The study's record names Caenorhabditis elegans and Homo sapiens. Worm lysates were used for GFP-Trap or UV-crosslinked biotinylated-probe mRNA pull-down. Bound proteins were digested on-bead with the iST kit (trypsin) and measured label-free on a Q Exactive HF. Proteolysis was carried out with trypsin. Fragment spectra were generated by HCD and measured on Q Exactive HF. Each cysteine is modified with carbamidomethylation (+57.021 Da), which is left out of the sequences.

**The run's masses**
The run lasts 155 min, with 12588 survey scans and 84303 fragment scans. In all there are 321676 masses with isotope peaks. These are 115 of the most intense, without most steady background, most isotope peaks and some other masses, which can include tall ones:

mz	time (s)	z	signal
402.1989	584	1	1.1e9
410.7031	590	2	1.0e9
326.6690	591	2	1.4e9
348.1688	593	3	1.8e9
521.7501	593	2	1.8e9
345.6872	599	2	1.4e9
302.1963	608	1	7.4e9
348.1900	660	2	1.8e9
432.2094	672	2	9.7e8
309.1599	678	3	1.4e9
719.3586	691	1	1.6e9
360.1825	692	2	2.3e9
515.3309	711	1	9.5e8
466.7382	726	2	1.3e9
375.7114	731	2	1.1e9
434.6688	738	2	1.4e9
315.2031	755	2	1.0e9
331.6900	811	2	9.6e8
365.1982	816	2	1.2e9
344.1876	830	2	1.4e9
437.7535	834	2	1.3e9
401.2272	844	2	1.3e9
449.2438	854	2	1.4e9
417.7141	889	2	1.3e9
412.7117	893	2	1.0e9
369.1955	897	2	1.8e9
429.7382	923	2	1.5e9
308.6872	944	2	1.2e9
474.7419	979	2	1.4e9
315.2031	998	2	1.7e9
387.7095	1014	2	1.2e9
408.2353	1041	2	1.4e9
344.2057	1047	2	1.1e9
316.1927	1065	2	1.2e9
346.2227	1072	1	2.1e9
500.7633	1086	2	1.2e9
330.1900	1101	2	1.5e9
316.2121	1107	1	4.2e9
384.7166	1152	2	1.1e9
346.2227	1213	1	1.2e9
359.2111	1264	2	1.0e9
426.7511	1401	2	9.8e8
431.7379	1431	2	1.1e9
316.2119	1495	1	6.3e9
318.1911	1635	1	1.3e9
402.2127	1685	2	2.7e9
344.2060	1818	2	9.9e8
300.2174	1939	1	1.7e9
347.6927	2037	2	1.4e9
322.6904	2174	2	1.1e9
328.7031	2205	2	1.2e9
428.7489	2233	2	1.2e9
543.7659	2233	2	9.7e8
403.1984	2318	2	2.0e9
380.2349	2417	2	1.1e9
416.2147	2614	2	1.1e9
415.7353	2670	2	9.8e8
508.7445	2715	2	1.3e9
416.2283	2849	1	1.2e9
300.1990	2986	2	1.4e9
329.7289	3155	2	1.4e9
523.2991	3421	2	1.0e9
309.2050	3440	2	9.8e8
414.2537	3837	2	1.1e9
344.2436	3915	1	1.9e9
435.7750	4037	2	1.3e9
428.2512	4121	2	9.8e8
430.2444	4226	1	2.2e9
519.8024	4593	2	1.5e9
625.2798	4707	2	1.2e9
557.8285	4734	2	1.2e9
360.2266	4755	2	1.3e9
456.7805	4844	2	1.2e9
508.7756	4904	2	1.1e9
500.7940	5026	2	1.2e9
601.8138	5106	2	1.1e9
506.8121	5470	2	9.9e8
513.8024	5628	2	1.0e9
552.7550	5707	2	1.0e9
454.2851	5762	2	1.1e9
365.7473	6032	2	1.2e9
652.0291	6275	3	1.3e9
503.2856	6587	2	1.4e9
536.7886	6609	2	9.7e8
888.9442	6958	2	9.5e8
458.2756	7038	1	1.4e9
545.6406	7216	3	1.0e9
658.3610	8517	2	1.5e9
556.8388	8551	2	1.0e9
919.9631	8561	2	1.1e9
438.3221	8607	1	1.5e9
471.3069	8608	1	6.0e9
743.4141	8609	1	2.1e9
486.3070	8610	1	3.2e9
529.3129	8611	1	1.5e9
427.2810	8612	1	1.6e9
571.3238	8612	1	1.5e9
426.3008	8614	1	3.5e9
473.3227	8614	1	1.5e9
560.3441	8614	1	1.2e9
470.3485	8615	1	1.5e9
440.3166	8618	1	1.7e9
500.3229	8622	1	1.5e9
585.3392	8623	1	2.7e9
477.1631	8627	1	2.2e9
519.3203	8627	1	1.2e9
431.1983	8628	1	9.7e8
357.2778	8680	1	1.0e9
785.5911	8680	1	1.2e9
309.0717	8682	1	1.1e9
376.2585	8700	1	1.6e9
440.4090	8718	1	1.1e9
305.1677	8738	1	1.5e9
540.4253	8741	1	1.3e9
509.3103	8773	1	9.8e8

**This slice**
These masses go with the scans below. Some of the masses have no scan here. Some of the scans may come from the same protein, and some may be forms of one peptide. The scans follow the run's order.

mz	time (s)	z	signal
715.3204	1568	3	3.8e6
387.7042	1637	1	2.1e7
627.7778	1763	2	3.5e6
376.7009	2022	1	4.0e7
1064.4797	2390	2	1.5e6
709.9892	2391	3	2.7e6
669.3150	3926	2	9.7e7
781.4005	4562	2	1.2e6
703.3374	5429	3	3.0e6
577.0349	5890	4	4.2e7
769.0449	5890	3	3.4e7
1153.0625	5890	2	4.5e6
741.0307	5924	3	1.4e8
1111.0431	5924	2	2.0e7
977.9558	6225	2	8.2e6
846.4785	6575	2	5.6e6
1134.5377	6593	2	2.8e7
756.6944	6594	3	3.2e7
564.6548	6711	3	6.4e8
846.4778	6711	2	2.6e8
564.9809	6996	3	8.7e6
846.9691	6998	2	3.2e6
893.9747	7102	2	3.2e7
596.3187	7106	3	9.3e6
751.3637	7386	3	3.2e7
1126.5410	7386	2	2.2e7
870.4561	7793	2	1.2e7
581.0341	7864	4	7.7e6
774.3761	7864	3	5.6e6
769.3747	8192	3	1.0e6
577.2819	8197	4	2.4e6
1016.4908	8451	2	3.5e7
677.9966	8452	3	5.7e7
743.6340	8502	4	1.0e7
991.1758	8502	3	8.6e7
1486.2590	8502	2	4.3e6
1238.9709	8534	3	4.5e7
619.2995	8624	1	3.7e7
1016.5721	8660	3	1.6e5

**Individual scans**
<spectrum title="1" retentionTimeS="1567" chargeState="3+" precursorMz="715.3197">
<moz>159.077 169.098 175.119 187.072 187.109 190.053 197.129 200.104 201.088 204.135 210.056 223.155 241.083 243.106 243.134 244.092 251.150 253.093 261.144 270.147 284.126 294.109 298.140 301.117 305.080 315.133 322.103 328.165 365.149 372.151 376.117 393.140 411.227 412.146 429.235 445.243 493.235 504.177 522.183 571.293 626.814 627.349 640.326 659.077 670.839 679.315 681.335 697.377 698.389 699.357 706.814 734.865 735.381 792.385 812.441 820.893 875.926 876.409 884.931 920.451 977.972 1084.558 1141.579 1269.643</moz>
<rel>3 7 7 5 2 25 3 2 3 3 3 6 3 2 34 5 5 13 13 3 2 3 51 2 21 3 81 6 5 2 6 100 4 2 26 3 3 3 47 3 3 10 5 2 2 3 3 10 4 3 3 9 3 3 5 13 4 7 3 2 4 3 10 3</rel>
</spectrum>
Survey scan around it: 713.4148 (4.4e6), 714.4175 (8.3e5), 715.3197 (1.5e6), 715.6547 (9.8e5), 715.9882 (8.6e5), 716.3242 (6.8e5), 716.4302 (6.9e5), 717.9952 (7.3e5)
Top hit: [Acetyl]-M[Oxidation]DAQGDAGAQGGSQGGPRPSNK - 99%
Source protein: Synaptobrevin-1 (snb-1, O02495)
Peaks accounted for: 190.053 (b1); 200.104 (int(AGA)); 241.083 (b2-CH4SO); 244.092 (int(GDA)); 301.117 (int(QGD)); 305.080 (b2); 315.133 (int(DAQ)); 328.165 (int(AGAQ)); 372.151 (int(DAQG)); 376.117 (b3); 445.243 (y4); 504.177 (b4); 571.293 (y12++); 626.814 (y13-NH3++); 670.839 (y14++); 698.389 (y6); 699.357 (y15++); 734.865 (y16++); 792.385 (y17++); 812.441 (y8); 820.893 (y18++); 875.926 (y19-H2O++); 876.409 (y19-NH3++); 884.931 (y19++); 920.451 (y20++); 977.972 (y21++); 1084.558 (y11); 1141.579 (y12); 1269.643 (y13)

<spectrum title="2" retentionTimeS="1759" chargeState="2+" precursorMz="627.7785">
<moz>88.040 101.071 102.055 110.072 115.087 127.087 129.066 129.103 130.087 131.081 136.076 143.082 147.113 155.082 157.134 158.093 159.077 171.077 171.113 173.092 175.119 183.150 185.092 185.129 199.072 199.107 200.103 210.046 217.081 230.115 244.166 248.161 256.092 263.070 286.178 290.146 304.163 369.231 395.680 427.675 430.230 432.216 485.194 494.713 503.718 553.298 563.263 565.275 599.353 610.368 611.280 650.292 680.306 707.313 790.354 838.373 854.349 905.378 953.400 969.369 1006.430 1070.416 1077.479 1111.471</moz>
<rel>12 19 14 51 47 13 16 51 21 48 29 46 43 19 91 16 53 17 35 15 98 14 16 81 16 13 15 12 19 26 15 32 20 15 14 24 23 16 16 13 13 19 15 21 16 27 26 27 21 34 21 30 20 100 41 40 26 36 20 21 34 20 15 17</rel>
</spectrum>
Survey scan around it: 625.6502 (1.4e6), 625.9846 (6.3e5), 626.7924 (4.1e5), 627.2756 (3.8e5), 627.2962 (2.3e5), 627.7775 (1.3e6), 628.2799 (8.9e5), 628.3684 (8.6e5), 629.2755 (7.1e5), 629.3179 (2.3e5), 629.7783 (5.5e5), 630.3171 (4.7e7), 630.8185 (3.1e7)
Top hit: LATDM[Oxidation]GSMQER - 99%
Source protein: ATP synthase subunit beta, mitochondrial (atp-2, P46561)
Peaks accounted for: 88.040 (imm. D); 101.071 (imm. Q); 102.055 (imm. E); 157.134 (a2); 158.093 (y1-NH3); 175.119 (y1); 185.129 (b2); 286.178 (b3); 304.163 (y2); 395.680 (y7-CH4SO++); 427.675 (y7++); 432.216 (y3); 485.194 (y8++); 563.263 (y4); 650.292 (y5); 707.313 (y6); 790.354 (y7-CH4SO); 854.349 (y7); 905.378 (y8-CH4SO); 969.369 (y8); 1006.430 (y9-CH4SO); 1070.416 (y9)

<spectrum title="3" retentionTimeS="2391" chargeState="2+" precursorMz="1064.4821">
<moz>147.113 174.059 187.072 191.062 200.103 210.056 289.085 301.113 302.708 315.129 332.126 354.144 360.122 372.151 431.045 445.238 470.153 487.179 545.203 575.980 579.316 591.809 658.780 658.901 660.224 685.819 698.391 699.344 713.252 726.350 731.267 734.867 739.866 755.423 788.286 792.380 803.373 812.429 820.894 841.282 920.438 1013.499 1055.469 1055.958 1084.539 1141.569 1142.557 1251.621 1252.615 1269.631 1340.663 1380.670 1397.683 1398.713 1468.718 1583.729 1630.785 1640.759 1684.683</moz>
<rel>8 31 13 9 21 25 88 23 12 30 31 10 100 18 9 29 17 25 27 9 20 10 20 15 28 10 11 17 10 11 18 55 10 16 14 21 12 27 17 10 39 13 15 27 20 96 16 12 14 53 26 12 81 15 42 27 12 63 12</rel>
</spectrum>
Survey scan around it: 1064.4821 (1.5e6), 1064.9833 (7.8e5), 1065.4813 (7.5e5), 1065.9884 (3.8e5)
Compared with scan 1, this peptide measures about 15.99 Da lighter. Shared peaks include that scan's y11, y12, y13, y15++, y16++, y17++, y18++ and y20++. Moved by the same mass: that scan's b2 to 289.085, b3 to 360.122.
Top hit: [Acetyl]-MDAQGDAGAQGGSQGGPRPSNK - 99%
Source protein: Synaptobrevin-1 (snb-1, O02495)
Peaks accounted for: 147.113 (y1); 174.059 (b1); 187.072 (int(DA)); 200.103 (int(AQ)); 289.085 (b2); 301.113 (int(QGD)); 315.129 (int(DAQ)); 332.126 (a3); 360.122 (b3); 372.151 (int(DAQG)); 445.238 (y4); 545.203 (b5); 660.224 (b6); 698.391 (y6); 699.344 (y15++); 713.252 (b7-H2O); 726.350 (y16-NH3++); 731.267 (b7); 734.867 (y16++); 755.423 (y7); 788.286 (b8); 792.380 (y17++); 812.429 (y8); 820.894 (y18++); 920.438 (y20++); 1055.469 (precursor-H2O++); 1055.958 (precursor-NH3++); 1084.539 (y11); 1141.569 (y12); 1251.621 (y13-H2O); 1252.615 (y13-NH3); 1269.631 (y13); 1340.663 (y14); 1380.670 (y15-NH3); 1397.683 (y15); 1468.718 (y16); 1583.729 (y17); 1640.759 (y18)

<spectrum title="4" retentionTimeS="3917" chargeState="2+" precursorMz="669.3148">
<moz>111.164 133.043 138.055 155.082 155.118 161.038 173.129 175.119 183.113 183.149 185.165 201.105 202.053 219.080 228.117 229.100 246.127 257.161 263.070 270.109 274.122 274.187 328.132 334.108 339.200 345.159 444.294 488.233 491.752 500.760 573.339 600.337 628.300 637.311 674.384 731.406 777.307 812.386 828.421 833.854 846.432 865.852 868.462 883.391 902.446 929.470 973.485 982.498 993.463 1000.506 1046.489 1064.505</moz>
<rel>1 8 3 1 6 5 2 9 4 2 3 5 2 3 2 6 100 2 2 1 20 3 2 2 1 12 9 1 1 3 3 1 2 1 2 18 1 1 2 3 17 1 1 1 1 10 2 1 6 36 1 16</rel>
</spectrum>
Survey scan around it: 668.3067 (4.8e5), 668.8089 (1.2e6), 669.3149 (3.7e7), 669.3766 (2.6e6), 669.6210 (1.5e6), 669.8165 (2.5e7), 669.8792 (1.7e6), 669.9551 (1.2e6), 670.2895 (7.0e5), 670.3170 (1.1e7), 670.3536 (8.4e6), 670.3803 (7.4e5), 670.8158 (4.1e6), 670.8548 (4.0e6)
Top hit: CIAM[Oxidation]DGTEGLVR - 99%
Source protein: ATP synthase subunit beta, mitochondrial (atp-2, P46561)
Peaks accounted for: 133.043 (a1); 175.119 (y1); 219.080 (int(AM[Oxidation])); 246.127 (a2); 257.161 (y2-NH3); 263.070 (int(M[Oxidation]D)); 274.122 (b2); 274.187 (y2); 334.108 (int(AM[Oxidation]D)); 345.159 (b3); 444.294 (y4); 488.233 (y9-H2O++); 573.339 (y5); 637.311 (precursor-CH4SO++); 674.384 (y6); 731.406 (y7); 828.421 (y8-H2O); 846.432 (y8); 929.470 (y9-CH4SO); 993.463 (y9); 1000.506 (y10-CH4SO); 1046.489 (y10-H2O); 1064.505 (y10)

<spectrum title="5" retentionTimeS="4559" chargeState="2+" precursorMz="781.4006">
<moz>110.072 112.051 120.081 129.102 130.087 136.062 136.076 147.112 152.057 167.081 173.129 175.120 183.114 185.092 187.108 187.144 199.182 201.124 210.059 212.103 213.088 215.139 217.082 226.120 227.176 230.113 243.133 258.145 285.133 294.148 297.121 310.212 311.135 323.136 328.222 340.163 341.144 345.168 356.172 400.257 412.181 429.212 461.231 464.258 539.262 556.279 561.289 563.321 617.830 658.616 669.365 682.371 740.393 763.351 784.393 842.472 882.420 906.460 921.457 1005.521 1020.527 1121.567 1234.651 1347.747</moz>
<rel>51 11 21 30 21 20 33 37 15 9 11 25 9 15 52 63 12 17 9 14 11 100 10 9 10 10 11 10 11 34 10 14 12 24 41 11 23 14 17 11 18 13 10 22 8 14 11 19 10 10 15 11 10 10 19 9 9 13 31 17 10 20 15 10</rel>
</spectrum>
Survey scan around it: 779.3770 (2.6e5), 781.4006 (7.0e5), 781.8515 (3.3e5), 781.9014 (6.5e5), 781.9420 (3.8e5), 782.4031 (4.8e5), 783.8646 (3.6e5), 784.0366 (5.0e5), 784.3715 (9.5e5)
Top hit: QTQAQVDEVVGIM[Oxidation]K - 99%
Source protein: Synaptobrevin-1 (snb-1, O02495)
Peaks accounted for: 129.102 (y1-H2O); 130.087 (y1-NH3); 147.112 (y1); 212.103 (b2-H2O); 213.088 (b2-NH3); 230.113 (b2); 294.148 (y2); 340.163 (b3-H2O); 341.144 (b3-NH3); 400.257 (y4-CH4SO); 412.181 (b4-NH3); 429.212 (b4); 464.258 (y4); 539.262 (b5-H2O); 563.321 (y5); 906.460 (y8); 1005.521 (y9)

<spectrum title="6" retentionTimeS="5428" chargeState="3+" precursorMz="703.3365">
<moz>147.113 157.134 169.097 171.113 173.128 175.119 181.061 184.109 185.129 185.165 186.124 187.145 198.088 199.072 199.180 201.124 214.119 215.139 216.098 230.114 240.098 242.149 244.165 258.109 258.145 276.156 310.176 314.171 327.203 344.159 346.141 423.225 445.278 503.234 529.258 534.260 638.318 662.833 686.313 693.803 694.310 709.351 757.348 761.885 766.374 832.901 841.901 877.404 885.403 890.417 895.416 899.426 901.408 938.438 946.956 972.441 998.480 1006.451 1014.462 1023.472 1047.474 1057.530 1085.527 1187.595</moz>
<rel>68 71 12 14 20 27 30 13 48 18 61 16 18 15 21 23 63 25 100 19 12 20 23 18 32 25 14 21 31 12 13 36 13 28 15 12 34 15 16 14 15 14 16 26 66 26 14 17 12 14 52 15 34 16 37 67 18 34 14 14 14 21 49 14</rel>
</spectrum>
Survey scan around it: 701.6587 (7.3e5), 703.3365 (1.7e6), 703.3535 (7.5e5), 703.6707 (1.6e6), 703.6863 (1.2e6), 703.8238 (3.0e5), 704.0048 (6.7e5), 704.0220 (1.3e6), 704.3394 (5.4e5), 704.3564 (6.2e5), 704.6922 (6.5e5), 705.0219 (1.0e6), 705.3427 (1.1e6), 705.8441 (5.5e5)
Top hit: SQLDDRADALQEGASQFEK - 99%
Source protein: Synaptobrevin-1 (snb-1, O02495)
Peaks accounted for: 147.113 (y1); 157.134 (int(AL-CO)); 185.129 (int(AL)); 198.088 (b2-H2O); 199.072 (b2-NH3); 216.098 (b2); 230.114 (int(QE-CO)); 240.098 (int(QE-H2O)); 242.149 (int(QL)); 258.109 (int(QE)); 258.145 (y2-H2O); 276.156 (y2); 344.159 (int(GASQ)); 423.225 (y3); 503.234 (y9-H2O++); 534.260 (y4-NH3); 638.318 (y5); 709.351 (y6); 766.374 (y7); 832.901 (y15++); 877.404 (y8-H2O); 890.417 (y16++); 895.416 (y8); 901.408 (b8); 938.438 (y17-NH3++); 946.956 (y17++); 972.441 (b9); 1006.451 (y9-NH3); 1023.472 (y9); 1057.530 (a10); 1085.527 (b10)

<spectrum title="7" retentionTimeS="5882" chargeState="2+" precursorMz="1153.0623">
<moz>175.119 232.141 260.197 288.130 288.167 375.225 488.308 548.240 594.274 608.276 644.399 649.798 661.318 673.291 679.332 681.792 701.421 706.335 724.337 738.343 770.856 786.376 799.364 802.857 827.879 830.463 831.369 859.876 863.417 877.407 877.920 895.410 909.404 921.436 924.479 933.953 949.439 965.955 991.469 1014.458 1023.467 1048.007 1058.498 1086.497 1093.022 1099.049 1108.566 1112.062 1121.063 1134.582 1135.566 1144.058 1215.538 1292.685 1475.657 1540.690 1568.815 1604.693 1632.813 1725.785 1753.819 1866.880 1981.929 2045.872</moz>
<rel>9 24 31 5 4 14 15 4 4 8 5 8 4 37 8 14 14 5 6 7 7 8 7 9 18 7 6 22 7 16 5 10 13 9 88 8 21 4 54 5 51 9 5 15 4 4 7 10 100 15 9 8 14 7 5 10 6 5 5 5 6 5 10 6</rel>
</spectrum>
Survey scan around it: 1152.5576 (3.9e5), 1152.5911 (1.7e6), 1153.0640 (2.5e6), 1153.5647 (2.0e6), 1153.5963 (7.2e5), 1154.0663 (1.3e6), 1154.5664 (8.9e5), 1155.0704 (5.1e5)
Top hit: TREGNDLYHEM[Oxidation]IEGGVIDLK - 99%
Source protein: ATP synthase subunit beta, mitochondrial (atp-2, P46561)
Peaks accounted for: 260.197 (y2); 375.225 (y3); 488.308 (y4); 608.276 (b10++); 644.399 (y6); 673.291 (b6); 681.792 (b11++); 701.421 (y7); 738.343 (b12++); 786.376 (b7); 802.857 (b13++); 830.463 (y8); 831.369 (b14++); 859.876 (b15++); 909.404 (b16++); 949.439 (b8); 965.955 (b17++); 1014.458 (b18-H2O++); 1023.467 (b18++); 1058.498 (a9); 1086.497 (b9); 1121.063 (precursor-CH4SO++); 1144.058 (precursor-H2O++); 1215.538 (b10); 1292.685 (y12-CH4SO); 1475.657 (b12); 1604.693 (b13); 1753.819 (b16-CH4SO); 1981.929 (b18-CH4SO)

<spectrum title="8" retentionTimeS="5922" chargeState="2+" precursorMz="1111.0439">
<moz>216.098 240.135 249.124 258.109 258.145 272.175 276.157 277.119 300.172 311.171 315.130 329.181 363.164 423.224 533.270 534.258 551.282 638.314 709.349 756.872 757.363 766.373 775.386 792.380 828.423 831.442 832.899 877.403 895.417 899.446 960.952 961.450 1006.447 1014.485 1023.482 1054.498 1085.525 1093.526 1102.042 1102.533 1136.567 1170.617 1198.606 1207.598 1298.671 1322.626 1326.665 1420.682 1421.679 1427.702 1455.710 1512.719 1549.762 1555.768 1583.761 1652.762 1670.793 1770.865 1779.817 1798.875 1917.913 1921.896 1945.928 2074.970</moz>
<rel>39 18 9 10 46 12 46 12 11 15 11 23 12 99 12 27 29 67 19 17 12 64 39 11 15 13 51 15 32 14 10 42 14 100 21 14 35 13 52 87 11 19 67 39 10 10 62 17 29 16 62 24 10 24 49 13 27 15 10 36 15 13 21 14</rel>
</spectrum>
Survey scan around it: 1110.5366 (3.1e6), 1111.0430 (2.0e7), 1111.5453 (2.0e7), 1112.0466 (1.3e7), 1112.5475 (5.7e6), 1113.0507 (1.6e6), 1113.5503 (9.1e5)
Against scan 6, this peptide measures about 113.09 Da heavier. The peaks in common include that scan's y2, y3, y5, y6, y7, y8, y9 and y15++. Moved by the same mass: that scan's b2 to 329.181 (b3 here), b8 to 1014.485 (b9 here), b9 to 1085.525 (b10 here), b10 to 1198.606 (b11 here).
Top hit: LSQLDDRADALQEGASQFEK - 99%
Source protein: Synaptobrevin-1 (snb-1, O02495)
Peaks accounted for: 216.098 (int(SQ)); 249.124 (int(FE-CO)); 258.109 (int(QE)); 258.145 (y2-H2O); 276.157 (y2); 277.119 (int(FE)); 311.171 (b3-H2O); 315.130 (int(QEG)); 329.181 (b3); 363.164 (int(SQF)); 423.224 (y3); 533.270 (y4-H2O); 534.258 (y4-NH3); 551.282 (y4); 638.314 (y5); 709.349 (y6); 756.872 (b14++); 766.373 (y7); 775.386 (y14++); 792.380 (b15++); 828.423 (b7); 832.899 (y15++); 877.403 (y8-H2O); 895.417 (y8); 1006.447 (y9-NH3); 1014.485 (b9); 1023.482 (y9); 1054.498 (y19++); 1085.525 (b10); 1102.042 (precursor-H2O++); 1102.533 (precursor-NH3++); 1136.567 (y10); 1170.617 (a11); 1198.606 (b11); 1207.598 (y11); 1298.671 (a12); 1322.626 (y12); 1326.665 (b12); 1455.710 (b13); 1512.719 (b14); 1549.762 (y14); 1555.768 (a15); 1583.761 (b15); 1670.793 (b16); 1770.865 (a17); 1779.817 (y16); 1798.875 (b17); 1945.928 (b18); 2074.970 (b19)

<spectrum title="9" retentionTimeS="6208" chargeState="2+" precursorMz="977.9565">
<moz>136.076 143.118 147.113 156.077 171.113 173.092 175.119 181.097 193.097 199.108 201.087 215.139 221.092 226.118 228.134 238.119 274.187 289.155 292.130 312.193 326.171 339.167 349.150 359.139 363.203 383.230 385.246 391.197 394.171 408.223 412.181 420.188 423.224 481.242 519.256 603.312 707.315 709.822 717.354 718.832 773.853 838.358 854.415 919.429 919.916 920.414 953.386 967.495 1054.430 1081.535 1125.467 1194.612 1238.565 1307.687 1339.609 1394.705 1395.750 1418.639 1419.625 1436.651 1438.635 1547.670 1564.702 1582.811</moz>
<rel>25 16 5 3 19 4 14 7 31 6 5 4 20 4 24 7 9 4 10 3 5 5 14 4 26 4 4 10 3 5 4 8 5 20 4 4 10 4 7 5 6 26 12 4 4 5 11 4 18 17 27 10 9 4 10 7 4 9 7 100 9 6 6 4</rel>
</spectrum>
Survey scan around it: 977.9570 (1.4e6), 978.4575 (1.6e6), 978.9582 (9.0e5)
Top hit: AVGYQPTLATDMGSMQER - 99%
Source protein: ATP synthase subunit beta, mitochondrial (atp-2, P46561)
Peaks accounted for: 136.076 (imm. Y); 143.118 (a2); 171.113 (b2); 173.092 (int(AT)); 175.119 (y1); 181.097 (int(PT-H2O)); 193.097 (int(GY-CO)); 199.108 (int(PT)); 215.139 (int(TL)); 221.092 (int(GY)); 226.118 (int(QP)); 228.134 (b3); 292.130 (int(YQ)); 312.193 (int(PTL)); 349.150 (int(GYQ)); 363.203 (a4); 383.230 (int(PTLA)); 391.197 (b4); 519.256 (b5); 707.315 (y6); 709.822 (y13-H2O++); 717.354 (b7); 718.832 (y13++); 773.853 (y14-H2O++); 838.358 (y7); 953.386 (y8); 1054.430 (y9); 1125.467 (y10); 1238.565 (y11); 1339.609 (y12); 1418.639 (y13-H2O); 1419.625 (y13-NH3); 1436.651 (y13); 1547.670 (y14-NH3); 1564.702 (y14)

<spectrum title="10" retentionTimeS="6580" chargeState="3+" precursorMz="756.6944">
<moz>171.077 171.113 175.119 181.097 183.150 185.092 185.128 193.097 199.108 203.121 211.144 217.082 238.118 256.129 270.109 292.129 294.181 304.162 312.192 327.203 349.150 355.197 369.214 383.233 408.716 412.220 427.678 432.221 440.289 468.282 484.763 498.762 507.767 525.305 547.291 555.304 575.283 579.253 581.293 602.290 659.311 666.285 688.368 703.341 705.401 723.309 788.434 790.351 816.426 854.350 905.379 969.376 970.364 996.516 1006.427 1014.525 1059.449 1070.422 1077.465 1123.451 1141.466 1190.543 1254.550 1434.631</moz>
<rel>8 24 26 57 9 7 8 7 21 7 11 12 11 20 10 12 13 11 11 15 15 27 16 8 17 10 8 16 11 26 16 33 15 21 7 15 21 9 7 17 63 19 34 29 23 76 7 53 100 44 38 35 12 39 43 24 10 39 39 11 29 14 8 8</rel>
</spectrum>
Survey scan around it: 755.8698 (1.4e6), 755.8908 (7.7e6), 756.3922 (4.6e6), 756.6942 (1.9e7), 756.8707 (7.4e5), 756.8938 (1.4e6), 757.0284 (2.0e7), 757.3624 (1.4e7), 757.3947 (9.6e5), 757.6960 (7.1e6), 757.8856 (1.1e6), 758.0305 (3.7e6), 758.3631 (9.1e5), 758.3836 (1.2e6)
Compared with scan 2, this peptide measures about 1013.52 Da heavier. Recurring here: that scan's y1, y2, y3, y7, y7++, y8 and y9.
Top hit: IPSAVGYQPTLATDMGSM[Oxidation]QER - 99%
Source protein: ATP synthase subunit beta, mitochondrial (atp-2, P46561)
Peaks accounted for: 171.113 (int(AV)); 175.119 (y1); 181.097 (int(PT-H2O)); 183.150 (a2); 185.092 (int(PS)); 185.128 (int(LA)); 199.108 (int(PT)); 211.144 (b2); 217.082 (int(TD)); 238.118 (int(PSA-H2O)); 256.129 (int(PSA)); 292.129 (int(YQ)); 294.181 (int(PTL-H2O)); 304.162 (y2); 312.192 (int(PTL)); 349.150 (int(GYQ)); 355.197 (int(PSAV)); 369.214 (b4); 412.220 (int(PSAVG)); 427.678 (y7++); 432.221 (y3); 440.289 (a5); 468.282 (b5); 525.305 (b6); 575.283 (int(PSAVGY)); 579.253 (y4); 602.290 (y5-CH4SO); 659.311 (y6-CH4SO); 666.285 (y5); 688.368 (b7); 723.309 (y6); 788.434 (a8); 790.351 (y7-CH4SO); 816.426 (b8); 854.350 (y7); 905.379 (y8-CH4SO); 969.376 (y8); 996.516 (b10-H2O); 1006.427 (y9-CH4SO); 1014.525 (b10); 1070.422 (y9); 1077.465 (y10-CH4SO); 1123.451 (y10-H2O); 1141.466 (y10); 1190.543 (y11-CH4SO); 1254.550 (y11); 1434.631 (y13-H2O)

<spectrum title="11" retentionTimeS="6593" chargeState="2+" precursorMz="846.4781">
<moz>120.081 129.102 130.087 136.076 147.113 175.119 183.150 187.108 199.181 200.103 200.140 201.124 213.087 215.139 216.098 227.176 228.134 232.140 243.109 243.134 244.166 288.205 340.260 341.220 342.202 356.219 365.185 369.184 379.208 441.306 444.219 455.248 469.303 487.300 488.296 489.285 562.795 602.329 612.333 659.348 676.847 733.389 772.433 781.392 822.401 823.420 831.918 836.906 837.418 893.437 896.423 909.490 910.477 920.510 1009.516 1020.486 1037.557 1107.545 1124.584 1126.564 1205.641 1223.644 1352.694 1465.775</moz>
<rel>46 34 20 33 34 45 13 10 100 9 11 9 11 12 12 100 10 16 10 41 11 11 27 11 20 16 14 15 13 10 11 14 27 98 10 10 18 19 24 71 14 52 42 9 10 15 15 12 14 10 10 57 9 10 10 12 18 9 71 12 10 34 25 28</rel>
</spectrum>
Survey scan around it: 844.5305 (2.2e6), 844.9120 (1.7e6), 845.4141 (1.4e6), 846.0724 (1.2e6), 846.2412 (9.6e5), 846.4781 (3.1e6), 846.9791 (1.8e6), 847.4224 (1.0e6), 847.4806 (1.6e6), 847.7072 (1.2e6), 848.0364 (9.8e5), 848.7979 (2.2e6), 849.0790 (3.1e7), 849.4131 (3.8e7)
Top hit: LILEVSQHLGDNVVR - 99%
Source protein: ATP synthase subunit beta, mitochondrial (atp-2, P46561)
Peaks accounted for: 175.119 (y1); 187.108 (int(VS)); 199.181 (a2); 215.139 (int(LE-CO)); 216.098 (int(SQ)); 227.176 (b2); 243.134 (int(LE)); 340.260 (b3); 342.202 (int(LEV)); 356.219 (int(ILE)); 379.208 (int(QHL)); 441.306 (a4); 455.248 (y8++); 469.303 (b4); 487.300 (y4); 562.795 (y10++); 602.329 (y5); 612.333 (y11++); 659.348 (y6); 676.847 (y12++); 733.389 (y13++); 772.433 (y7); 909.490 (y8); 1037.557 (y9); 1107.545 (y10-NH3); 1124.584 (y10); 1205.641 (b11); 1223.644 (y11); 1352.694 (y12); 1465.775 (y13)
Apparently also in the isolation window: LISGEHMGALAM[Oxidation]SEAQAGSDVVSMK (3+), giving 147.113 (y1); 365.185 (y3); 822.401 (y8); 893.437 (y9); 1009.516 (b10)

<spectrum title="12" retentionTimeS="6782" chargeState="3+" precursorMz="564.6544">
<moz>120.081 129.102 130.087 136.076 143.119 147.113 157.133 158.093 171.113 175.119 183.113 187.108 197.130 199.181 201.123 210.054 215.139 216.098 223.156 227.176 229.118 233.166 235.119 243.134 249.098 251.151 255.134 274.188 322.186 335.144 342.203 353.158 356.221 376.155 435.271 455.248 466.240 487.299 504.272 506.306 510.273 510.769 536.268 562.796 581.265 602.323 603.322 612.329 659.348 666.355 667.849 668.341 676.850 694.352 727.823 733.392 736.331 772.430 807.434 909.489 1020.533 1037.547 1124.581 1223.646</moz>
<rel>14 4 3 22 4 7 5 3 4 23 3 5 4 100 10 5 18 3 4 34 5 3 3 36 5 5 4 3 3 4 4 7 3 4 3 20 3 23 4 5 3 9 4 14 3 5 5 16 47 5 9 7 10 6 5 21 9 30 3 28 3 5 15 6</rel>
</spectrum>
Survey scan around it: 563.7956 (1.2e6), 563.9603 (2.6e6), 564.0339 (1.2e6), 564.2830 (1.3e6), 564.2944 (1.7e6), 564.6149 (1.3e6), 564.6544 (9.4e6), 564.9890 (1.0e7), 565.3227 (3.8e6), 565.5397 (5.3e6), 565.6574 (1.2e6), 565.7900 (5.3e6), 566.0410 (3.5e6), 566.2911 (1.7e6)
The same neutral mass as scan 11, at another charge, but 3 min later. Recurring here: scan 11's y8++, y9, y10, y10++, y11, y11++, y12++ and y13++.
Top hit: LILEVSQHLGDNVVR - 99%
Source protein: ATP synthase subunit beta, mitochondrial (atp-2, P46561)
Peaks accounted for: 143.119 (int(LG-CO)); 158.093 (y1-NH3); 171.113 (int(LG)); 175.119 (y1); 187.108 (int(VS)); 199.181 (a2); 201.123 (int(EV-CO)); 215.139 (int(LE-CO)); 216.098 (int(SQ)); 223.156 (int(HL-CO)); 227.176 (b2); 229.118 (int(EV)); 243.134 (int(LE)); 251.151 (int(HL)); 274.188 (y2); 335.144 (int(SQH-H2O)); 342.203 (int(LEV)); 353.158 (int(SQH)); 356.221 (int(ILE)); 455.248 (y8++); 466.240 (int(SQHL)); 487.299 (y4); 510.273 (y9-H2O++); 510.769 (y9-NH3++); 562.796 (y10++); 602.323 (y5); 612.329 (y11++); 659.348 (y6); 667.849 (y12-H2O++); 668.341 (y12-NH3++); 676.850 (y12++); 733.392 (y13++); 772.430 (y7); 909.489 (y8); 1037.547 (y9); 1124.581 (y10); 1223.646 (y11)

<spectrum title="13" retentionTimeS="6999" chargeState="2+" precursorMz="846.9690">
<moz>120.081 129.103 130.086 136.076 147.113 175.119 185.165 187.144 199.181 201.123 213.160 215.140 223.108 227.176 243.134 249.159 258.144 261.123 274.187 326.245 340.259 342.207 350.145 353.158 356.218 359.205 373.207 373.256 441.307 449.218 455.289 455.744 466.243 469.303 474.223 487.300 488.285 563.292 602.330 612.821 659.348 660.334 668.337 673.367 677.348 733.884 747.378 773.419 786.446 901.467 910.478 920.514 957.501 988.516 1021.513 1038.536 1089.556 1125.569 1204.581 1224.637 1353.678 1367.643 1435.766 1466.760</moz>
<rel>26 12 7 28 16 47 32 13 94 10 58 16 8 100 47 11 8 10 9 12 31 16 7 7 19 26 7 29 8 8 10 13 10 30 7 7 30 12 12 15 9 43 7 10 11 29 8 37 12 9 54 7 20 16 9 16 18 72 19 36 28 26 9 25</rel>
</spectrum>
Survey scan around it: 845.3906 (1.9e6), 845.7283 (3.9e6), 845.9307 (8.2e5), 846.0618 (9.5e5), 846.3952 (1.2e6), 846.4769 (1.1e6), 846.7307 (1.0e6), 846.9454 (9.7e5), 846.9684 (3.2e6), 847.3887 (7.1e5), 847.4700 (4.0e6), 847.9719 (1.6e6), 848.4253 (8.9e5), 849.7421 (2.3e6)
Against scan 11, this peptide measures about 0.98 Da heavier. Shared peaks include scan 11's b2, b3, b4 and y1. Shifted by that mass, divided by the ion's charge: scan 11's y4 to 488.285, y6 to 660.334, y7 to 773.419, y8 to 910.478, y8++ to 455.744.
Top hit: LILEVSQHLGDN[Deamidated]VVR - 95%
Source protein: ATP synthase subunit beta, mitochondrial (atp-2, P46561)
Peaks accounted for: 175.119 (y1); 199.181 (a2); 215.140 (int(LE-CO)); 227.176 (b2); 243.134 (int(LE)); 274.187 (y2); 340.259 (b3); 353.158 (int(SQH)); 356.218 (int(ILE)); 373.256 (y3); 441.307 (a4); 455.289 (int(ILEV)); 455.744 (y8++); 466.243 (int(SQHL)); 469.303 (b4); 488.285 (y4); 563.292 (y10++); 612.821 (y11++); 660.334 (y6); 668.337 (y12-H2O++); 677.348 (y12++); 733.884 (y13++); 773.419 (y7); 910.478 (y8); 920.514 (b8); 1021.513 (y9-NH3); 1038.536 (y9); 1125.569 (y10); 1224.637 (y11); 1353.678 (y12); 1466.760 (y13)

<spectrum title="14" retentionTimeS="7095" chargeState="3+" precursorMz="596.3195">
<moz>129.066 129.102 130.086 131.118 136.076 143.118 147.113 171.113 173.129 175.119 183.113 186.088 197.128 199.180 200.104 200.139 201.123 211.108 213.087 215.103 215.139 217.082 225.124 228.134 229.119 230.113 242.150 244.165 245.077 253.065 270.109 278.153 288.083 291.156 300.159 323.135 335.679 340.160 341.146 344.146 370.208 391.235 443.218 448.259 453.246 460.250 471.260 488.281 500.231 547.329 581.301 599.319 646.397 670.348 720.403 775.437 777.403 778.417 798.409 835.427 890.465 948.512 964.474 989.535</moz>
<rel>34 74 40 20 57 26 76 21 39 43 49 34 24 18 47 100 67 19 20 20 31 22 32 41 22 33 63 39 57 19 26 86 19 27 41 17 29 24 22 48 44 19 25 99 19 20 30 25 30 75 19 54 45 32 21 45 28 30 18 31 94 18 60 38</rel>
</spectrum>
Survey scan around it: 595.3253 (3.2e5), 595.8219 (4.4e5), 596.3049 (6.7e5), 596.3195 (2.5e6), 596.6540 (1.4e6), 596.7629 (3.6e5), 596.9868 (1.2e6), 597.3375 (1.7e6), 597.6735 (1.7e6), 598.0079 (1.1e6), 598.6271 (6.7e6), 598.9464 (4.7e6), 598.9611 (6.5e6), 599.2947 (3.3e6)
Top hit: LQQTQAQVDEVVGIMK - 99%
Source protein: Synaptobrevin-1 (snb-1, O02495)
Peaks accounted for: 129.102 (y1-H2O); 130.086 (y1-NH3); 147.113 (y1); 225.124 (b2-NH3); 242.150 (b2); 278.153 (y2); 344.146 (int(VDE)); 370.208 (b3); 391.235 (y3); 448.259 (y4); 453.246 (b4-H2O); 471.260 (b4); 547.329 (y5); 581.301 (b5-H2O); 599.319 (b5); 646.397 (y6); 670.348 (b6); 775.437 (y7); 798.409 (b7); 890.465 (y8); 989.535 (y9)

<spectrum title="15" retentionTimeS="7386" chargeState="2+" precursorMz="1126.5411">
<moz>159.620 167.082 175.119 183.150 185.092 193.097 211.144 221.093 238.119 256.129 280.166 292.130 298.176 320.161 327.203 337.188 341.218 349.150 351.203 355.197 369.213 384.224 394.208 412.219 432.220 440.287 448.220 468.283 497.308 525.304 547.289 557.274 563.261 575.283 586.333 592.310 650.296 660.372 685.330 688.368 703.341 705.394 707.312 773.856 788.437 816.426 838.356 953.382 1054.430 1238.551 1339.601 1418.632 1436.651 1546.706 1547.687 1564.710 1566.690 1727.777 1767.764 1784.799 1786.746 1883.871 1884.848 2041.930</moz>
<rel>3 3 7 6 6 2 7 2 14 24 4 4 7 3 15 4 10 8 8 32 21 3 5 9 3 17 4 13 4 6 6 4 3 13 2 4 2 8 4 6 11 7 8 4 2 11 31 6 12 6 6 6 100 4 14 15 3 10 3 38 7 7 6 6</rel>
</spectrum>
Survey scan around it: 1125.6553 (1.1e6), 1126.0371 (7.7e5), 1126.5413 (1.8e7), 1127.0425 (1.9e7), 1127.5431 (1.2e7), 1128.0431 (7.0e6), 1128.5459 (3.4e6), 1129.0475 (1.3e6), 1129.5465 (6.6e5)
Against scan 10, the neutral mass is about 15.99 Da lighter. Recurring here: scan 10's b2, b4, b5, b6, b7, b8, y1 and y3. Moved by the same mass: that scan's y4 to 563.261, y5 to 650.296, y6 to 707.312, y7 to 838.356, y8 to 953.382.
Top hit: IPSAVGYQPTLATDMGSMQER - 99%
Source protein: ATP synthase subunit beta, mitochondrial (atp-2, P46561)
Peaks accounted for: 167.082 (int(PS-H2O)); 175.119 (y1); 183.150 (a2); 185.092 (int(PS)); 193.097 (int(GY-CO)); 211.144 (b2); 221.093 (int(GY)); 238.119 (int(PSA-H2O)); 256.129 (int(PSA)); 280.166 (b3-H2O); 292.130 (int(YQ)); 298.176 (b3); 320.161 (int(VGY)); 341.218 (a4); 349.150 (int(GYQ)); 351.203 (b4-H2O); 355.197 (int(PSAV)); 369.213 (b4); 412.219 (int(PSAVG)); 432.220 (y3); 440.287 (a5); 448.220 (int(VGYQ)); 468.283 (b5); 497.308 (a6); 525.304 (b6); 563.261 (y4); 575.283 (int(PSAVGY)); 650.296 (y5); 660.372 (a7); 688.368 (b7); 707.312 (y6); 773.856 (y14-H2O++); 816.426 (b8); 838.356 (y7); 953.382 (y8); 1054.430 (y9); 1238.551 (y11); 1339.601 (y12); 1418.632 (y13-H2O); 1436.651 (y13); 1546.706 (y14-H2O); 1547.687 (y14-NH3); 1564.710 (y14); 1727.777 (y15); 1767.764 (y16-NH3); 1784.799 (y16); 1883.871 (y17); 2041.930 (y19)

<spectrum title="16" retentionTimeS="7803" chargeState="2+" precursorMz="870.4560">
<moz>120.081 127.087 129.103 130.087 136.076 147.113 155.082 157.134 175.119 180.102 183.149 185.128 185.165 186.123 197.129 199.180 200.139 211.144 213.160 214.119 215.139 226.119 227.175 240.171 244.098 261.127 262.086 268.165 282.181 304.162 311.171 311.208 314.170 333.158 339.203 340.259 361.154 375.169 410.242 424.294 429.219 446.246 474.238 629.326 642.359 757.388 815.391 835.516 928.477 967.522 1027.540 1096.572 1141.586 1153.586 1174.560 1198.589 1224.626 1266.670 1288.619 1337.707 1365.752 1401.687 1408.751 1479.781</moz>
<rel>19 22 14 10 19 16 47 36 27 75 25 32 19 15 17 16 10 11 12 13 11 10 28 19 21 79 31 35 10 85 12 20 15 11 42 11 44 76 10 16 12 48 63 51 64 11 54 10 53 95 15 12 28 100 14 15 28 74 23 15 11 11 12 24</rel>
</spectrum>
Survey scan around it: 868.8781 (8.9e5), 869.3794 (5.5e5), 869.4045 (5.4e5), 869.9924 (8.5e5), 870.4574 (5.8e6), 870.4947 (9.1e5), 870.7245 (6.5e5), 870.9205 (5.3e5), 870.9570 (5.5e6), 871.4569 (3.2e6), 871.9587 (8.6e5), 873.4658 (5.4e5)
Top hit: IM[Oxidation]NVIGEPIDERGPIA - 99%
Source protein: ATP synthase subunit beta, mitochondrial (atp-2, P46561)
Peaks accounted for: 185.128 (y2-H2O); 197.129 (b2-CH4SO); 261.127 (b2); 268.165 (int(GPI)); 282.181 (y3-H2O); 311.171 (b3-CH4SO); 339.203 (y4-H2O); 361.154 (int(M[Oxidation]NV)); 375.169 (b3); 410.242 (b4-CH4SO); 446.246 (a4); 474.238 (b4); 642.359 (y6); 757.388 (y7); 967.522 (y9); 1096.572 (y10); 1153.586 (y11); 1266.670 (y12); 1479.781 (y14)

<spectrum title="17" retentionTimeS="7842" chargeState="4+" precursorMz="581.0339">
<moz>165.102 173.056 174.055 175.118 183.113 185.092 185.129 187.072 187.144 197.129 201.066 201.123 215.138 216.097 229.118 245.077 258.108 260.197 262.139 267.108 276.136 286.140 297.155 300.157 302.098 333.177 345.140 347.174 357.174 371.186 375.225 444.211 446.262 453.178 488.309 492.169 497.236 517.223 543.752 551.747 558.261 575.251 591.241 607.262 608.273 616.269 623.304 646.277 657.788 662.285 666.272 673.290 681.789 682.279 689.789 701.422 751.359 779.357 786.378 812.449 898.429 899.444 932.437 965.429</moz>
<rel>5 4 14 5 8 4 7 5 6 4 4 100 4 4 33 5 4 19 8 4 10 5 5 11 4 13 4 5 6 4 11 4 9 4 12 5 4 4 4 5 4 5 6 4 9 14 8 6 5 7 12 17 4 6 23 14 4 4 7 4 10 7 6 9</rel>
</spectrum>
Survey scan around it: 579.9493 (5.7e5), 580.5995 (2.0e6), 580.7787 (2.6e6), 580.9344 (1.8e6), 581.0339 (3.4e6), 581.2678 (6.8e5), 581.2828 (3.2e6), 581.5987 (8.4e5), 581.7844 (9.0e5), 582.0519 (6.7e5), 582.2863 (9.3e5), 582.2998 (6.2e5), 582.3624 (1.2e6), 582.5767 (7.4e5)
Against scan 7, the neutral mass is about 16.00 Da heavier. The peaks in common include that scan's b6, b7, y2, y3, y4 and y7. Moved by the same mass, divided by the ion's charge: scan 7's b10++ to 616.269, b11++ to 689.789.
Top hit: TREGNDLYH[Oxidation]EM[Oxidation]IEGGVIDLK - 60%
Source protein: ATP synthase subunit beta, mitochondrial (atp-2, P46561), if the peptide is right
Peaks accounted for: 260.197 (y2); 300.157 (int(IEG)); 357.174 (int(IEGG)); 375.225 (y3); 488.309 (y4); 551.747 (b9++); 558.261 (b5); 607.262 (b10-H2O++); 616.269 (b10++); 673.290 (b6); 689.789 (b11++); 701.422 (y7); 786.378 (b7); 812.449 (y8-H2O); 965.429 (b17-NH3++)

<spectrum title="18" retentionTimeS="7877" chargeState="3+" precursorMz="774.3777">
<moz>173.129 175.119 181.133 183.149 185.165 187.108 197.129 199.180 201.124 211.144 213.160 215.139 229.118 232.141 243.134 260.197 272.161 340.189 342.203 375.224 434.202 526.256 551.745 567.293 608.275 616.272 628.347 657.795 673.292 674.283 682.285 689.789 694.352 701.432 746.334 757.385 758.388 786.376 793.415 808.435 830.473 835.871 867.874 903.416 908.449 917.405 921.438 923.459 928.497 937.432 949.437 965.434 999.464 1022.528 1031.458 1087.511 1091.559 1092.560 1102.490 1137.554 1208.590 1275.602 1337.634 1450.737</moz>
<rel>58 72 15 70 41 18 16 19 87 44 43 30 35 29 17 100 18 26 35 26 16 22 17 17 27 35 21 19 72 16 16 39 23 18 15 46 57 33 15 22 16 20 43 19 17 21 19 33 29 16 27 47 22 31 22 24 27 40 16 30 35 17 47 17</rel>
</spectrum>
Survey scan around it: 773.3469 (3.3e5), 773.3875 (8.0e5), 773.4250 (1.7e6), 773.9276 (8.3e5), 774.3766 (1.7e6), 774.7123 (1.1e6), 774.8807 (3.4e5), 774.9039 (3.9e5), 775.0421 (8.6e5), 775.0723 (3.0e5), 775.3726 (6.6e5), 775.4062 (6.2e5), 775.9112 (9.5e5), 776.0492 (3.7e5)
Compared with scan 7, this peptide measures about 16.00 Da heavier. Shared peaks include scan 7's b6, b7, b8, y2, y3 and y8. Moved by the same mass, divided by the ion's charge: scan 7's b9 to 1102.490, b10++ to 616.272, b11++ to 689.789, b12++ to 746.334, b15++ to 867.874.
Top hit: TREGNDLYH[Oxidation]EM[Oxidation]IEGGVIDLK - 85%
Source protein: ATP synthase subunit beta, mitochondrial (atp-2, P46561)
Peaks accounted for: 260.197 (y2); 342.203 (int(IDL)); 375.224 (y3); 551.745 (b9++); 616.272 (b10++); 673.292 (b6); 689.789 (b11++); 746.334 (b12++); 786.376 (b7); 830.473 (y8); 867.874 (b15++); 917.405 (b16++); 921.438 (a8); 949.437 (b8); 965.434 (b17-NH3++); 1031.458 (b18++); 1102.490 (b9)

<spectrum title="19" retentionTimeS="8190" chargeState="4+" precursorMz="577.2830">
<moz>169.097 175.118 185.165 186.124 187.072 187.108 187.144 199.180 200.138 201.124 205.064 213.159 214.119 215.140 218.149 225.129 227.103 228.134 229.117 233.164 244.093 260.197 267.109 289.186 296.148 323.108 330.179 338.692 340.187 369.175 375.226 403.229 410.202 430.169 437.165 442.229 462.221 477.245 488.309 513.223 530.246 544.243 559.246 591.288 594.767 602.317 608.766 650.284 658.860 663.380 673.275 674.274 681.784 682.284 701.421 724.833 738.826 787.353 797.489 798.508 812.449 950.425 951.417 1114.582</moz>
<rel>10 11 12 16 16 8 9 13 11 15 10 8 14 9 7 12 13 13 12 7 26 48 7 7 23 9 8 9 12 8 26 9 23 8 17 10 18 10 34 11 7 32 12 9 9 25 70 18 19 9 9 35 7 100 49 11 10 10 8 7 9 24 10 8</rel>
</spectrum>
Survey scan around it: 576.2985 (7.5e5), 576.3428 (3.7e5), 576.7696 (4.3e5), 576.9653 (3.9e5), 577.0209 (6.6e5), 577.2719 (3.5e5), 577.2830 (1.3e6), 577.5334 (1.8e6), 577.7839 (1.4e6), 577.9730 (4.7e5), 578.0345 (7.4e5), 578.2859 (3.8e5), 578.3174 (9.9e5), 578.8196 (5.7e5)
Relative to scan 7, the neutral mass is about 0.99 Da heavier. Shared peaks include that scan's y2, y3, y4 and y7. Shifted by that mass, divided by the ion's charge: scan 7's b6 to 674.274, b7 to 787.353, b8 to 950.425, b10++ to 608.766, b11++ to 682.284.
Top hit: TREGN[Deamidated]DLYHEM[Oxidation]IEGGVIDLK - 95%
Source protein: ATP synthase subunit beta, mitochondrial (atp-2, P46561)
Peaks accounted for: 185.165 (int(VI-CO)); 187.072 (int(EG)); 201.124 (int(DL-CO)); 213.159 (int(VI)); 214.119 (int(GGV)); 229.117 (int(DL)); 244.093 (int(EGG)); 260.197 (y2); 267.109 (int(HE)); 375.226 (y3); 488.309 (y4); 544.243 (b9++); 559.246 (b5); 608.766 (b10++); 673.275 (b11-H2O++); 674.274 (b6); 682.284 (b11++); 701.421 (y7); 738.826 (b12++); 787.353 (b7); 812.449 (y8-H2O); 950.425 (b8)

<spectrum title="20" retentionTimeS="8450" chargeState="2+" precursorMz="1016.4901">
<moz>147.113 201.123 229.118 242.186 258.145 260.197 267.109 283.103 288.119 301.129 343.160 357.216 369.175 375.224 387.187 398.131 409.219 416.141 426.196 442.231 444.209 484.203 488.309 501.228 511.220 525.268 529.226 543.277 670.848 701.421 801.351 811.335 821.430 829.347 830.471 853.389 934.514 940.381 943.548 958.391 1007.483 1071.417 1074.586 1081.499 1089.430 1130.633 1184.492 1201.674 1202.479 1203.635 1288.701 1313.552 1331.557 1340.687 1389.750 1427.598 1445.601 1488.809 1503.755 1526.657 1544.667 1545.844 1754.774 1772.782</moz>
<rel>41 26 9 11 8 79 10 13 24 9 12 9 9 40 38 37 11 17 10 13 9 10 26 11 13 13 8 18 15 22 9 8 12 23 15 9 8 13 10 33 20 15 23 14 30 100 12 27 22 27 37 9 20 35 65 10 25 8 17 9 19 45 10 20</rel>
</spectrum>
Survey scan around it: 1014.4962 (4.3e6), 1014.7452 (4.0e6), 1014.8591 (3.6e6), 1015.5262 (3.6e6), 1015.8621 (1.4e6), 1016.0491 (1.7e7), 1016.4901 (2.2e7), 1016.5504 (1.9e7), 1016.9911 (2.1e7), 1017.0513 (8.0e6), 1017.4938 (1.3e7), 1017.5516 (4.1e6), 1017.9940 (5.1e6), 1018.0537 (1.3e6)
Against scan 7, this peptide measures about 273.14 Da lighter. Shared peaks include scan 7's y2, y3, y4 and y7. Shifted by that mass: scan 7's b13 to 1331.557 (b11 here).
Top hit: EGNDLYHEMIEGGVIDLK - 99%
Source protein: ATP synthase subunit beta, mitochondrial (atp-2, P46561)
Peaks accounted for: 147.113 (y1); 229.118 (int(DL)); 242.186 (y2-H2O); 260.197 (y2); 267.109 (int(HE)); 283.103 (b3-H2O); 301.129 (int(YH)); 343.160 (int(NDL)); 357.216 (y3-H2O); 375.224 (y3); 398.131 (b4-H2O); 416.141 (b4); 488.309 (y4); 501.228 (a5); 511.220 (b5-H2O); 529.226 (b5); 670.848 (y12++); 701.421 (y7); 801.351 (a7); 811.335 (b7-H2O); 829.347 (b7); 940.381 (b8-H2O); 943.548 (y9); 958.391 (b8); 1007.483 (precursor-H2O++); 1071.417 (b9-H2O); 1074.586 (y10); 1089.430 (b9); 1203.635 (y11); 1313.552 (b11-H2O); 1331.557 (b11); 1340.687 (y12); 1427.598 (b13-H2O); 1445.601 (b13); 1503.755 (y13); 1526.657 (b14-H2O); 1544.667 (b14); 1754.774 (b16-H2O); 1772.782 (b16)
Apparently also in the isolation window: VTADVGVTSAPVINAAGVFSR (2+), giving 201.123 (b2); 387.187 (b4); 409.219 (y3); 543.277 (b6); 821.430 (y8); 934.514 (y9); 1130.633 (y11); 1201.674 (y12); 1288.701 (y13); 1389.750 (y14); 1488.809 (y15); 1545.844 (y16)

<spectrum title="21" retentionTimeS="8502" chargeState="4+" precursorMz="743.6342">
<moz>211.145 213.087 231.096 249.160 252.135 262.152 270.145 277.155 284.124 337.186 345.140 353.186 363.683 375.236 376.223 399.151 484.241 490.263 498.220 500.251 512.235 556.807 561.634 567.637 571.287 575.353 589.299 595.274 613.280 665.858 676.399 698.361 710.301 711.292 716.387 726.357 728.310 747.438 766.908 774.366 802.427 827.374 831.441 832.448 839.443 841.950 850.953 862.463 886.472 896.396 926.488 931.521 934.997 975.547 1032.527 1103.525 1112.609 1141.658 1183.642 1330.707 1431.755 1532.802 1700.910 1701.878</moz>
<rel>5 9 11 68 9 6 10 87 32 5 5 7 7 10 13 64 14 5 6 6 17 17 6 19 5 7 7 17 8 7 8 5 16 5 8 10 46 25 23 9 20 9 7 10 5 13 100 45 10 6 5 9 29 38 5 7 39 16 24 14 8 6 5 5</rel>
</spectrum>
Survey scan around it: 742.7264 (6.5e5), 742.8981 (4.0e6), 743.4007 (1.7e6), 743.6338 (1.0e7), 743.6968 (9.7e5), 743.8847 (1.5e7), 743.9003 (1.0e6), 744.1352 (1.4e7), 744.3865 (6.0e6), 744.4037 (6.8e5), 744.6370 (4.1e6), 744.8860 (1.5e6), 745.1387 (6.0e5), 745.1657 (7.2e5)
Top hit: IYVPADDLTDPAPATTFAHLDATTVLSR - 99%
Source protein: ATP synthase subunit beta, mitochondrial (atp-2, P46561) (or a close relative)
Peaks accounted for: 213.087 (int(DP)); 249.160 (a2); 252.135 (int(PAT-H2O)); 262.152 (y2); 270.145 (int(PAT)); 277.155 (b2); 284.124 (int(PAD)); 337.186 (int(PAPA)); 375.236 (y3); 376.223 (b3); 399.151 (int(PADD)); 512.235 (int(PADDL)); 556.807 (y10++); 567.637 (y16+++); 575.353 (y5); 589.299 (int(PATTFA)); 613.280 (int(PADDLT)); 665.858 (y12++); 676.399 (y6); 716.387 (y13++); 747.438 (y7); 766.908 (y14++); 774.366 (b7); 802.427 (y15++); 841.950 (y16-H2O++); 850.953 (y16++); 862.463 (y8); 886.472 (y17++); 926.488 (y18-NH3++); 934.997 (y18++); 975.547 (y9); 1103.525 (b10); 1112.609 (y10); 1183.642 (y11); 1330.707 (y12); 1431.755 (y13); 1532.802 (y14); 1700.910 (y16)

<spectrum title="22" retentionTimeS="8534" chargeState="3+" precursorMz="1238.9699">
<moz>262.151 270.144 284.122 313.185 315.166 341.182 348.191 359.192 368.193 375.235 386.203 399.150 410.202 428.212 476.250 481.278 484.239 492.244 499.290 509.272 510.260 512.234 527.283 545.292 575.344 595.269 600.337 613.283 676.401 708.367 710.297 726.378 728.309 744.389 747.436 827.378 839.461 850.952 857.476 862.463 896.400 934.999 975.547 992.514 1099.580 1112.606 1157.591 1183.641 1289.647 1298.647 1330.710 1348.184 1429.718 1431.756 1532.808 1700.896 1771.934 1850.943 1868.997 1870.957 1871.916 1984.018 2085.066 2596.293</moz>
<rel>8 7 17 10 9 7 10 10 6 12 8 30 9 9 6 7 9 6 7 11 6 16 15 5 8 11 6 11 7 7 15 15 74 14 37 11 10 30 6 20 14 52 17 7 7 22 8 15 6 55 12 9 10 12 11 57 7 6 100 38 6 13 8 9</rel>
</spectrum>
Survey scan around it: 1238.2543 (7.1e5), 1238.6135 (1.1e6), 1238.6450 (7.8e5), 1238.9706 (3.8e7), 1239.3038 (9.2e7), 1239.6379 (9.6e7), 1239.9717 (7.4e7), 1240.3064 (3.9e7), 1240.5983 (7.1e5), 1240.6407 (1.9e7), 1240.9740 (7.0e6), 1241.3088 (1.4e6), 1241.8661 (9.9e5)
Compared with scan 21, the neutral mass is about 743.38 Da heavier. The peaks in common include that scan's y10, y11, y12, y13, y14, y16, y16++ and y18++.
Top hit: GSITSVQAIYVPADDLTDPAPATTFAHLDATTVLSR - 99%
Source protein: ATP synthase subunit beta, mitochondrial (atp-2, P46561) (or a close relative)
Peaks accounted for: 262.151 (y2); 270.144 (int(PAT)); 284.122 (int(PAD)); 313.185 (int(QAI)); 315.166 (int(SVQ)); 341.182 (b4-H2O); 348.191 (int(AIY)); 359.192 (b4); 375.235 (y3); 386.203 (int(SVQA)); 399.150 (int(PADD)); 428.212 (b5-H2O); 476.250 (int(QAIY)); 512.234 (int(PADDL)); 527.283 (b6-H2O); 545.292 (b6); 613.283 (int(PADDLT)); 676.401 (y6); 726.378 (b8-H2O); 744.389 (b8); 747.436 (y7); 839.461 (b9-H2O); 850.952 (y16++); 857.476 (b9); 862.463 (y8); 934.999 (y18++); 975.547 (y9); 992.514 (y19++); 1099.580 (y21++); 1112.606 (y10); 1183.641 (y11); 1289.647 (y25-H2O++); 1298.647 (y25++); 1330.710 (y12); 1348.184 (y26++); 1429.718 (y27++); 1431.756 (y13); 1532.808 (y14); 1700.896 (y16); 1771.934 (y17); 1868.997 (y18); 1984.018 (y19); 2085.066 (y20); 2596.293 (y25)

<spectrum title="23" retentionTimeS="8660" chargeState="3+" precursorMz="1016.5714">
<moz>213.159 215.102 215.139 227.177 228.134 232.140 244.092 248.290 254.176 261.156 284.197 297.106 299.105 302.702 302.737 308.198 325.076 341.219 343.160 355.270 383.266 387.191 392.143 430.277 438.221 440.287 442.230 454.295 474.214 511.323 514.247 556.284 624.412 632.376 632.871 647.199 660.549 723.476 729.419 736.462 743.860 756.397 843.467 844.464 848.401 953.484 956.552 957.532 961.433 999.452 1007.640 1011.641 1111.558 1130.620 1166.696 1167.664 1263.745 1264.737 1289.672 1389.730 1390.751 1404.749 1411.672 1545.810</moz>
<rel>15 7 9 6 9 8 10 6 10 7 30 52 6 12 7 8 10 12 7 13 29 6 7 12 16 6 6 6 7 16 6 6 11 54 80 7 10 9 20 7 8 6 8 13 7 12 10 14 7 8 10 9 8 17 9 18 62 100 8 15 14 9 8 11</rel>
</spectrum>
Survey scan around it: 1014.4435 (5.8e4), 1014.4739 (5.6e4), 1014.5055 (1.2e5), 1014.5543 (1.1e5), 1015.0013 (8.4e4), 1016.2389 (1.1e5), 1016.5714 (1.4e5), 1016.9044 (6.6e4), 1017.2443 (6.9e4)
Top hit: IVAVIGAVVDVQFDENLPPILN[Deamidated]GLEVVGR isolated at M+1 - 75% / IVAVIGAVVDVQFDEN[Deamidated]LPPILNGLEVVGR isolated at M+1 - 10%
Source protein: ATP synthase subunit beta, mitochondrial (atp-2, P46561)
Peaks accounted for under the best match: 213.159 (b2); 228.134 (int(GAV)); 232.140 (y2); 284.197 (b3); 308.198 (int(LPP)); 341.219 (int(AVIG)); 343.160 (int(DVQ)); 355.270 (a4); 383.266 (b4); 392.143 (int(FDE)); 430.277 (y4); 442.230 (int(VDVQ)); 624.412 (b7); 632.871 (y12++); 723.476 (b8); 729.419 (y7); 844.464 (y8); 957.532 (y9); 1167.664 (y11); 1264.737 (y12)

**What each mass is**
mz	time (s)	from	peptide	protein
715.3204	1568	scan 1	[Acetyl]-M[Oxidation]DAQGDAGAQGGSQGGPRPSNK	snb-1
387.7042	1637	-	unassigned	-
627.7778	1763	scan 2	LATDM[Oxidation]GSMQER	atp-2
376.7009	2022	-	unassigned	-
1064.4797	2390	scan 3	[Acetyl]-MDAQGDAGAQGGSQGGPRPSNK	snb-1
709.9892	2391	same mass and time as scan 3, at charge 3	[Acetyl]-MDAQGDAGAQGGSQGGPRPSNK	snb-1
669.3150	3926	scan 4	CIAM[Oxidation]DGTEGLVR	atp-2
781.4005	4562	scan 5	QTQAQVDEVVGIM[Oxidation]K	snb-1
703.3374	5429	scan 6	SQLDDRADALQEGASQFEK	snb-1
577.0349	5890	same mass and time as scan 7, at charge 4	TREGNDLYHEM[Oxidation]IEGGVIDLK	atp-2
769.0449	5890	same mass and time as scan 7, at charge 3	TREGNDLYHEM[Oxidation]IEGGVIDLK	atp-2
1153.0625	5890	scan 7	TREGNDLYHEM[Oxidation]IEGGVIDLK	atp-2
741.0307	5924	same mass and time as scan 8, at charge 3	LSQLDDRADALQEGASQFEK	snb-1
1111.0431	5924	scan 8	LSQLDDRADALQEGASQFEK	snb-1
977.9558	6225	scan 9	AVGYQPTLATDMGSMQER	atp-2
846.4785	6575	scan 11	LILEVSQHLGDNVVR	atp-2
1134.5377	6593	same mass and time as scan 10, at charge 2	IPSAVGYQPTLATDMGSM[Oxidation]QER	atp-2
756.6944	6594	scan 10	IPSAVGYQPTLATDMGSM[Oxidation]QER	atp-2
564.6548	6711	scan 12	LILEVSQHLGDNVVR	atp-2
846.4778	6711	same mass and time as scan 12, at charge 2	LILEVSQHLGDNVVR	atp-2
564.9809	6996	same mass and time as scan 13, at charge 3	LILEVSQHLGDN[Deamidated]VVR	atp-2
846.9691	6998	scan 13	LILEVSQHLGDN[Deamidated]VVR	atp-2
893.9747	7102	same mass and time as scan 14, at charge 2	LQQTQAQVDEVVGIMK	snb-1
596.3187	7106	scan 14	LQQTQAQVDEVVGIMK	snb-1
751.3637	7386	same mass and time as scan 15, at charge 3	IPSAVGYQPTLATDMGSMQER	atp-2
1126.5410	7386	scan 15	IPSAVGYQPTLATDMGSMQER	atp-2
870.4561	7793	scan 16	IM[Oxidation]NVIGEPIDERGPIA	atp-2
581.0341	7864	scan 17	TREGNDLYH[Oxidation]EM[Oxidation]IEGGVIDLK (uncertain)	atp-2, if the peptide is right
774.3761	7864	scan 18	TREGNDLYH[Oxidation]EM[Oxidation]IEGGVIDLK	atp-2
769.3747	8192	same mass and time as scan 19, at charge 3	TREGN[Deamidated]DLYHEM[Oxidation]IEGGVIDLK	atp-2
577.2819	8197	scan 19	TREGN[Deamidated]DLYHEM[Oxidation]IEGGVIDLK	atp-2
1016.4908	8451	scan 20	EGNDLYHEMIEGGVIDLK	atp-2
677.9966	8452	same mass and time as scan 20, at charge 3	EGNDLYHEMIEGGVIDLK	atp-2
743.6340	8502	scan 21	IYVPADDLTDPAPATTFAHLDATTVLSR	atp-2 (or a close relative)
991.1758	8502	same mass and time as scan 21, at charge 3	IYVPADDLTDPAPATTFAHLDATTVLSR	atp-2 (or a close relative)
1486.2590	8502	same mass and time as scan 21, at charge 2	IYVPADDLTDPAPATTFAHLDATTVLSR	atp-2 (or a close relative)
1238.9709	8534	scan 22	GSITSVQAIYVPADDLTDPAPATTFAHLDATTVLSR	atp-2 (or a close relative)
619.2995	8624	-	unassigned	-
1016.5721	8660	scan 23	IVAVIGAVVDVQFDENLPPILN[Deamidated]GLEVVGR isolated at M+1 (uncertain)	atp-2

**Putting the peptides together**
- Scans 1, 3, 5, 6, 8 and 14: 5 peptides of Synaptobrevin-1 (snb-1, O02495). These scans cover residues 1-22, 24-39 and 52-71 of its 109 residues.
- Scans 2, 4, 7, 9, 10, 11, 12, 13, 15, 16, 18, 19, 20, 21, 22 and 23: 11 peptides of ATP synthase subunit beta, mitochondrial (atp-2, P46561). These scans cover residues 72-100, 104-130, 153-168, 249-268, 334-354 and 361-396 of its 538 residues. 2 of the peptides could also come from a close relative. Scan 17 may belong here too.